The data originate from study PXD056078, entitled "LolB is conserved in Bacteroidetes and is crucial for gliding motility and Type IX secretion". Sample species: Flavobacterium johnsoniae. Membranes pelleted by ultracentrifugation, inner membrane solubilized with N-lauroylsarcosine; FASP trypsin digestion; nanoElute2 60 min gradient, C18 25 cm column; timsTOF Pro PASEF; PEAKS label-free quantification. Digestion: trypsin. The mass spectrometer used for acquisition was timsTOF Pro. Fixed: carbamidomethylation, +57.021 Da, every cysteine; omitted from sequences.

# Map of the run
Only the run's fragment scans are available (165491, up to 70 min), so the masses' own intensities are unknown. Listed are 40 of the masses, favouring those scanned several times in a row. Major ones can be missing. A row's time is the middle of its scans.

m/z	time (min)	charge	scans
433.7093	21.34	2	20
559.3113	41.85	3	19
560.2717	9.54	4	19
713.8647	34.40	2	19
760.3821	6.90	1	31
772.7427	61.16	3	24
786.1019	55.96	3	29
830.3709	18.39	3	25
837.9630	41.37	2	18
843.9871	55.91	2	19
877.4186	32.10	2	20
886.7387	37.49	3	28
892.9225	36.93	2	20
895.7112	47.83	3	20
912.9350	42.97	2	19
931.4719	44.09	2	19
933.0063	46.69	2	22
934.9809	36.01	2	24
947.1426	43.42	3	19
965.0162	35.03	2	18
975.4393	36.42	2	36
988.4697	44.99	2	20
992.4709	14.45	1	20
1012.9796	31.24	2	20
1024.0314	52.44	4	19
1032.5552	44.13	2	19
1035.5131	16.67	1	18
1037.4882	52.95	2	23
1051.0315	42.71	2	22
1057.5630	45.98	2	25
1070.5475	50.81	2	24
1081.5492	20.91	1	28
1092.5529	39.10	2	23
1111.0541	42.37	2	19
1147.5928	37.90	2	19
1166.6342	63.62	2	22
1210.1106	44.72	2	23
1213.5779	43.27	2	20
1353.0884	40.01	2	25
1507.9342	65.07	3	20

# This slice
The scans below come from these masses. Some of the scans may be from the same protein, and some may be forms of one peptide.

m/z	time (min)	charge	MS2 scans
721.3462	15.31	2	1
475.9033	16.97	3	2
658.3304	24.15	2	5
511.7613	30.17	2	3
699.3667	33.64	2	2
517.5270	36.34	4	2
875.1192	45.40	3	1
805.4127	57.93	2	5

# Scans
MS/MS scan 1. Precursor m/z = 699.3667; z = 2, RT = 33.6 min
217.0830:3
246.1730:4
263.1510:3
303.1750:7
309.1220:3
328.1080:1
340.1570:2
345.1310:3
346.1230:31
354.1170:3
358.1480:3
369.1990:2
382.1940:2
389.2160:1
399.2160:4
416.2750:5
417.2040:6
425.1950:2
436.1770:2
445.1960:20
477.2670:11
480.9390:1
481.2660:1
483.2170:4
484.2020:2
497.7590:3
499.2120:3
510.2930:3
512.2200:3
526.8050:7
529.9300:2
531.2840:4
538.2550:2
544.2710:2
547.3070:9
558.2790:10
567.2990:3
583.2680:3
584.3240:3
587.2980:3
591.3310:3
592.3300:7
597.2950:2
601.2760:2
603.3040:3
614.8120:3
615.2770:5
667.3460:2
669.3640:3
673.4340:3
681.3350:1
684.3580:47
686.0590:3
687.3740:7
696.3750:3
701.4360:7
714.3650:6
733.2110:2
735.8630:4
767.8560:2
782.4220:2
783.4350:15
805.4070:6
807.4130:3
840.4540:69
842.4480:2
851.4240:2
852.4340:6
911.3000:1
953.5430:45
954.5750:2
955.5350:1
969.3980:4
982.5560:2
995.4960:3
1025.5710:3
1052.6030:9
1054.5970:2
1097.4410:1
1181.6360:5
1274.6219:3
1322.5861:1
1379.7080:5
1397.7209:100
Suggested sequence: TDEVLGVHMIGAR, probability 99%
Source protein: Dihydrolipoyl dehydrogenase (Fjoh_2133, A5FI10)
Identified fragments:
217.0830: b2+
303.1750: y3+
328.1080: b3-H2O+
346.1230: b3+
417.2040: b8-H2O++
425.1950: internal GVHM
445.1960: b4+
477.2670: y9++
526.8050: y10++
547.3070: y5+
558.2790: b5+
591.3310: y11++
597.2950: b6-H2O+
603.3040: b12-H2O++
667.3460: y6-NH3+
684.3580: y6+
714.3650: b7+
783.4350: y7+
840.4540: y8+
851.4240: b8+
953.5430: y9+
1052.6030: y10+
1181.6360: y11+
1397.7209: precursor+

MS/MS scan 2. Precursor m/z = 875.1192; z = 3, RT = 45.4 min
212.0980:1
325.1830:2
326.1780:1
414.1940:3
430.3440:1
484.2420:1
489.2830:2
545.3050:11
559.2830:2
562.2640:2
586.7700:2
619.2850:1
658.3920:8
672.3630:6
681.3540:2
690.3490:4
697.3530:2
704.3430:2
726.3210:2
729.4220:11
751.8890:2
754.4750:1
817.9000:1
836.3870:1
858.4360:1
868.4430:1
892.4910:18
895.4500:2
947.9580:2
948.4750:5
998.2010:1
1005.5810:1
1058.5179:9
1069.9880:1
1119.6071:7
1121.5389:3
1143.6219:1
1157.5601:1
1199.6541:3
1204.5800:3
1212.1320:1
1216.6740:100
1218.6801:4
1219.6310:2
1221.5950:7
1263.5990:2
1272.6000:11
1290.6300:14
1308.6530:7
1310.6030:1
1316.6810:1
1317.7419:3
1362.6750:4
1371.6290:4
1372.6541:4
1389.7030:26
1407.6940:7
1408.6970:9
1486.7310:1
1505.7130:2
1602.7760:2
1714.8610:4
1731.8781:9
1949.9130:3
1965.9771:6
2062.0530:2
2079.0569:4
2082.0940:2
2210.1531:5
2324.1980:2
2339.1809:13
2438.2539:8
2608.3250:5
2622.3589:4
Suggested sequence: GQVEVNDHLQTSVPNIYAIGDVVR, probability 90%
Source protein: Dihydrolipoyl dehydrogenase (Fjoh_2133, A5FI10)
Identified fragments:
414.1940: b4+
545.3050: y5+
658.3920: y6+
704.3430: b13++
729.4220: y7+
892.4910: y8+
947.9580: b17++
1005.5810: y9+
1119.6071: y10+
1199.6541: y11-NH3+
1204.5800: b11-NH3+
1216.6740: y11+
1219.6310: y22++
1221.5950: b11+
1290.6300: b12-H2O+
1389.7030: b13-H2O+
1407.6940: b13+
1408.6970: b13+ M+1
1486.7310: b14-H2O+
1714.8610: b16-NH3+
1731.8781: b16+
1965.9771: b18+
2062.0530: b19-NH3+
2079.0569: b19+
2210.1531: y20+
2339.1809: y21+
2438.2539: y22+

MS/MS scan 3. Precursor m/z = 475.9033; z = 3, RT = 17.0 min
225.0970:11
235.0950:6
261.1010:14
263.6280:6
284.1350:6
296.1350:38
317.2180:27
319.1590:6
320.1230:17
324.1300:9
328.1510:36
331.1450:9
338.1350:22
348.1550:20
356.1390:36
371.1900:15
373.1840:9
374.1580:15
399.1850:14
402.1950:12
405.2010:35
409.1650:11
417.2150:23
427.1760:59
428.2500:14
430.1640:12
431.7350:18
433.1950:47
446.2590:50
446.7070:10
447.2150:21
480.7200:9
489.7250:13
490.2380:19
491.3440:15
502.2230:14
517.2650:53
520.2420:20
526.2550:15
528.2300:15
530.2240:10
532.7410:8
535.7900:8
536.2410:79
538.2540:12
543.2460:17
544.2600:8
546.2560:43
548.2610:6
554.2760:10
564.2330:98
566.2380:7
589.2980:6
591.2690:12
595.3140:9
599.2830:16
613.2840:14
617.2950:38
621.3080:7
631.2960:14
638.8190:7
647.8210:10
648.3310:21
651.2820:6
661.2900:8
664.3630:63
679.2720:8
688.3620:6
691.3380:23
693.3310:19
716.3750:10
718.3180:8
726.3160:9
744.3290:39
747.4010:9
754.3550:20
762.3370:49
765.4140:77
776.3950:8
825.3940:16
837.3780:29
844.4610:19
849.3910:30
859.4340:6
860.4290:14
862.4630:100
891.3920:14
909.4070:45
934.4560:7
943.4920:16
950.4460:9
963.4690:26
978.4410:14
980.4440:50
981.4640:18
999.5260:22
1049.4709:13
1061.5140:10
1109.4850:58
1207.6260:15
Suggested sequence: MSHAHPTFAEAVK, probability 99%
Source protein: Dihydrolipoyl dehydrogenase (Fjoh_2133, A5FI10)
Identified fragments:
225.0970: internal SH
296.1350: internal SHA
317.2180: y3+
331.1450: b6++
348.1550: internal FAE
356.1390: b3+
371.1900: internal AEAV
409.1650: b4-H2O+
417.2150: internal PTFA
427.1760: b4+
428.2500: y4-H2O+
431.7350: y8++
433.1950: internal SHAH
446.2590: y4+
535.7900: y10++
536.2410: a5+
546.2560: internal PTFAE
564.2330: b5+
595.3140: y11-H2O++
617.2950: internal PTFAEA
631.2960: b12-H2O++
638.8190: y12-H2O++
647.8210: y12++
661.2900: b6+
664.3630: y6+
744.3290: b7-H2O+
747.4010: y7-H2O+
762.3370: b7+
765.4140: y7+
844.4610: y8-H2O+
862.4630: y8+
891.3920: b8-H2O+
909.4070: b8+
980.4440: b9+
999.5260: y9+
1109.4850: b10+
1207.6260: y11+

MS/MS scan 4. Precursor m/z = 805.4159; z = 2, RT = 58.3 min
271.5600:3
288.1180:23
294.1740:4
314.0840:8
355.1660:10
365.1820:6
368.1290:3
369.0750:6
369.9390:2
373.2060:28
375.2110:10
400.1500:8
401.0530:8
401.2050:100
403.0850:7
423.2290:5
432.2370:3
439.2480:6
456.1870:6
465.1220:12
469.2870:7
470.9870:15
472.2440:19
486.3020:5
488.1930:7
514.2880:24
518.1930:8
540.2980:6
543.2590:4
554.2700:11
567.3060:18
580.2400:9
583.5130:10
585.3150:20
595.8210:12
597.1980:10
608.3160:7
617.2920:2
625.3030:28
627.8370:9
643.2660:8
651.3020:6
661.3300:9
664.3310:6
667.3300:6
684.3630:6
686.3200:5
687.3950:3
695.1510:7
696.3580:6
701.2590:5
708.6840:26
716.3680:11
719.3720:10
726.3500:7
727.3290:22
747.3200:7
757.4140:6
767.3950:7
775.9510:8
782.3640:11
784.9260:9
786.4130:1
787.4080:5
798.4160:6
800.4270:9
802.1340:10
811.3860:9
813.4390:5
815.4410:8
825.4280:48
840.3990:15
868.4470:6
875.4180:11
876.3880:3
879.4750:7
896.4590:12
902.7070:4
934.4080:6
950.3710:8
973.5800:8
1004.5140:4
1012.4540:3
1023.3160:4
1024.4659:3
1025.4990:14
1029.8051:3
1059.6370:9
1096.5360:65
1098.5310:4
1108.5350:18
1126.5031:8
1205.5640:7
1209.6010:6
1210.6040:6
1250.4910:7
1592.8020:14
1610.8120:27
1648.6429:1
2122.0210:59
Suggested sequence: TADLIAEAVTAMEFK, probability 99%
Source protein: Dihydrolipoyl dehydrogenase (Fjoh_2133, A5FI10)
Identified fragments:
288.1180: b3+
373.2060: a4+
401.2050: b4+
423.2290: y3+
514.2880: b5+
554.2700: y4+
567.3060: b6-H2O+
585.3150: b6+
625.3030: y5+
696.3580: b7-H2O+
719.3720: y13++
726.3500: y6+
767.3950: b8-H2O+
825.4280: y7+
896.4590: y8+
1025.4990: y9+
1096.5360: y10+
1209.6010: y11+
1210.6040: y11+ M+1

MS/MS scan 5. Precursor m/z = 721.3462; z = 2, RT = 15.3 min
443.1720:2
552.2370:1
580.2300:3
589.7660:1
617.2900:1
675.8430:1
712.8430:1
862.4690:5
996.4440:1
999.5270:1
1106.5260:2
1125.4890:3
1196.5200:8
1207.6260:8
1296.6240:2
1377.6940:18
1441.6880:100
Against scan 3, this peptide measures about 15.99 Da heavier. Recurring here: scan 3's y8+, y9+ and y11+. Moved by the same mass: that scan's b4+ to 443.1720, b5+ to 580.2300, b9+ to 996.4440, b10+ to 1125.4890.
Suggested sequence: M[Oxidation]SHAHPTFAEAVK, probability 99%
Source protein: Dihydrolipoyl dehydrogenase (Fjoh_2133, A5FI10)
Identified fragments:
443.1720: b4+
552.2370: a5+
580.2300: b5+
712.8430: precursor-NH3++
862.4690: y8+
996.4440: b9+
999.5270: y9+
1125.4890: b10+
1196.5200: b11+
1207.6260: y11+
1441.6880: precursor+

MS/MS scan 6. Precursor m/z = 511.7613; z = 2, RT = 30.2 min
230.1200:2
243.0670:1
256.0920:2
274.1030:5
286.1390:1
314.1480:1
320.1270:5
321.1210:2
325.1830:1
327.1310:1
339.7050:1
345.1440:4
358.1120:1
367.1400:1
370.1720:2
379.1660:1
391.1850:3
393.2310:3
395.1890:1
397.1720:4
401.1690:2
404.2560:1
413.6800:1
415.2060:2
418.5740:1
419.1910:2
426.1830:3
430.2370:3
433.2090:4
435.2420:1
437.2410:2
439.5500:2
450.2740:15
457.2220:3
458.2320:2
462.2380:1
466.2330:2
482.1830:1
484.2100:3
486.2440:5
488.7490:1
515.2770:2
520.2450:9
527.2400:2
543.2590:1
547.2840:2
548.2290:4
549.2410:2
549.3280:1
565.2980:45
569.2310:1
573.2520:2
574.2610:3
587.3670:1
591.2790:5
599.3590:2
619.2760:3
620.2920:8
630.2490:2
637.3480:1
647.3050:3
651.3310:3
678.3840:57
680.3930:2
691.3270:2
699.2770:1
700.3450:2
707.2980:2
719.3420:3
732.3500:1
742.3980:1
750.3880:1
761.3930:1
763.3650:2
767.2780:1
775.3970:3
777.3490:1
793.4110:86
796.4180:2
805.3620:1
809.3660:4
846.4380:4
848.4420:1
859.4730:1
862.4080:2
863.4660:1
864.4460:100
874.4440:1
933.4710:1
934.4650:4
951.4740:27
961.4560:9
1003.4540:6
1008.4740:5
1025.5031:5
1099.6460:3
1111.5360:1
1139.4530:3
Suggested sequence: ASADLDGFVK, probability 99%
Source protein: Dihydrolipoyl dehydrogenase (Fjoh_2133, A5FI10)
Identified fragments:
256.0920: internal SAD-H2O
274.1030: internal SAD
286.1390: internal LDG
320.1270: internal DGF
327.1310: b4-H2O+
345.1440: b4+
401.1690: internal DLDG
419.1910: internal DGFV
433.2090: internal LDGF
450.2740: y4+
458.2320: b5+
547.2840: y5-H2O+
565.2980: y5+
573.2520: b6+
678.3840: y6+
775.3970: y7-H2O+
777.3490: b8+
793.4110: y7+
846.4380: y8-H2O+
864.4460: y8+
933.4710: y9-H2O+
934.4650: y9-NH3+
951.4740: y9+

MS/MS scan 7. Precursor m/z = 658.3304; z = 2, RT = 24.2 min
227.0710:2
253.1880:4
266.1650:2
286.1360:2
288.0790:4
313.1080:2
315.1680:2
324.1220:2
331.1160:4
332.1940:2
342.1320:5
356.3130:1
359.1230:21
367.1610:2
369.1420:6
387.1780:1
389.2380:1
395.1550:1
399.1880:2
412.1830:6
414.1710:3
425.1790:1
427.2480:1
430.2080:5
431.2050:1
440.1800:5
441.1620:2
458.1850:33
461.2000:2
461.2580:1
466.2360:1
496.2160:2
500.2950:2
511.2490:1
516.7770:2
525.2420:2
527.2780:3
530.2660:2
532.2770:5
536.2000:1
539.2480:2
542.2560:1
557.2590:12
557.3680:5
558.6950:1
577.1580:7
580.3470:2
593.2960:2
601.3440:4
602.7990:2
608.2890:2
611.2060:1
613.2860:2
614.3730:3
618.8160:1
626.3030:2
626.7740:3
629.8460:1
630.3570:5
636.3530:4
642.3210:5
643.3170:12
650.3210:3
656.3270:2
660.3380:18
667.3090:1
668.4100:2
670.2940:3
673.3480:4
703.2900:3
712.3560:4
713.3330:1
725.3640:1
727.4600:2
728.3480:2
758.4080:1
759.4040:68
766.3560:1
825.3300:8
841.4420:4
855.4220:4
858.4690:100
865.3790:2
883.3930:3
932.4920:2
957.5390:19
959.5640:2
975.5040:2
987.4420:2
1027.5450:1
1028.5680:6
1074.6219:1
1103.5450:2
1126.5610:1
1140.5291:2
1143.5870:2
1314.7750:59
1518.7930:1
Suggested sequence: N[Deamidated]GDAVVVQAENAK, probability 98%
Source protein: Dihydrolipoyl dehydrogenase (Fjoh_2133, A5FI10)
Identified fragments:
288.0790: b3+
315.1680: y3-NH3+
332.1940: y3+
359.1230: b4+
440.1800: b5-H2O+
441.1620: b5-NH3+
458.1850: b5+
532.2770: y5+
539.2480: b6-H2O+
557.2590: b6+
642.3210: y6-H2O+
643.3170: y6-NH3+
656.3270: b7+
660.3380: y6+
759.4040: y7+
841.4420: y8-NH3+
855.4220: b9+
858.4690: y8+
957.5390: y9+
1028.5680: y10+
1126.5610: y11-NH3+
1143.5870: y11+

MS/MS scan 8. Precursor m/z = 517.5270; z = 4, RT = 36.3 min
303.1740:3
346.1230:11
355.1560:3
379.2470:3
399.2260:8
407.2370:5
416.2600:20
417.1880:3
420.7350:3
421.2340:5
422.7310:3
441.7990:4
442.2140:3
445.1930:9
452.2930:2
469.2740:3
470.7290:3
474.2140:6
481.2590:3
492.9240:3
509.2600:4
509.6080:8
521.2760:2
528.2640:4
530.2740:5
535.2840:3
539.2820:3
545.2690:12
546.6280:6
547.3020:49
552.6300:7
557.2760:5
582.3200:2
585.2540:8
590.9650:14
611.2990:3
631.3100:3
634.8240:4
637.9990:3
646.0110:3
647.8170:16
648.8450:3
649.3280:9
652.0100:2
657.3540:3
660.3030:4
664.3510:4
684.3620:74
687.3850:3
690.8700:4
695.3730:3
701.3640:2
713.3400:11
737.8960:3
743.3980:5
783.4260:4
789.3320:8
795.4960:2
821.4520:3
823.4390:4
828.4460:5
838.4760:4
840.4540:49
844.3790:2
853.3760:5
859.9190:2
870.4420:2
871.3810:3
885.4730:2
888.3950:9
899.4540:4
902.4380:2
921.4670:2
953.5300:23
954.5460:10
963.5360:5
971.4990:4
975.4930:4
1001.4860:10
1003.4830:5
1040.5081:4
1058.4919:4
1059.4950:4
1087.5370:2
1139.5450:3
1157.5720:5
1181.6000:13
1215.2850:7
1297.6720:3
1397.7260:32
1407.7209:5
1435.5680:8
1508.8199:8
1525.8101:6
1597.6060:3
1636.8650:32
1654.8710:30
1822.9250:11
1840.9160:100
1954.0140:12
Against scan 1, the neutral mass is about 669.36 Da heavier. Shared peaks include that scan's y3+, y5+, y6+, y7+, y8+ and y9+.
Suggested sequence: ILADEKTDEVLGVHMIGAR, probability 99%
Source protein: Dihydrolipoyl dehydrogenase (Fjoh_2133, A5FI10)
Identified fragments:
303.1740: y3+
346.1230: internal TDE
399.2260: internal EVLG
416.2600: y4+
420.7350: y8++
445.1930: internal TDEV
481.2590: internal VHMI
530.2740: y5-NH3+
547.3020: y5+
582.3200: y11-H2O++
648.8450: y12++
652.0100: y18+++
684.3620: y6+
783.4260: y7+
823.4390: y8-NH3+
840.4540: y8+
953.5300: y9+
1397.7260: y13+
1525.8101: y14+
1636.8650: y15-H2O+
1654.8710: y15+
1822.9250: y17-H2O+
1840.9160: y17+
1954.0140: y18+

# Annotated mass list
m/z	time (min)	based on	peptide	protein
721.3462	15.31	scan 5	M[Oxidation]SHAHPTFAEAVK	Dihydrolipoyl dehydrogenase (A5FI10)
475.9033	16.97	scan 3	MSHAHPTFAEAVK	Dihydrolipoyl dehydrogenase (A5FI10)
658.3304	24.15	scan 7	N[Deamidated]GDAVVVQAENAK	Dihydrolipoyl dehydrogenase (A5FI10)
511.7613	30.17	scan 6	ASADLDGFVK	Dihydrolipoyl dehydrogenase (A5FI10)
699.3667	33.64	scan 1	TDEVLGVHMIGAR	Dihydrolipoyl dehydrogenase (A5FI10)
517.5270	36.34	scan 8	ILADEKTDEVLGVHMIGAR	Dihydrolipoyl dehydrogenase (A5FI10)
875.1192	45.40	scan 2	GQVEVNDHLQTSVPNIYAIGDVVR	Dihydrolipoyl dehydrogenase (A5FI10)
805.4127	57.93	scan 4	TADLIAEAVTAMEFK	Dihydrolipoyl dehydrogenase (A5FI10)

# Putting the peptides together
- Scans 1, 2, 3, 4, 5, 6, 7 and 8: 7 peptides of Dihydrolipoyl dehydrogenase (Fjoh_2133, A5FI10). These scans cover residues 244-256, 293-316, 389-432 and 441-453 of its 467 residues.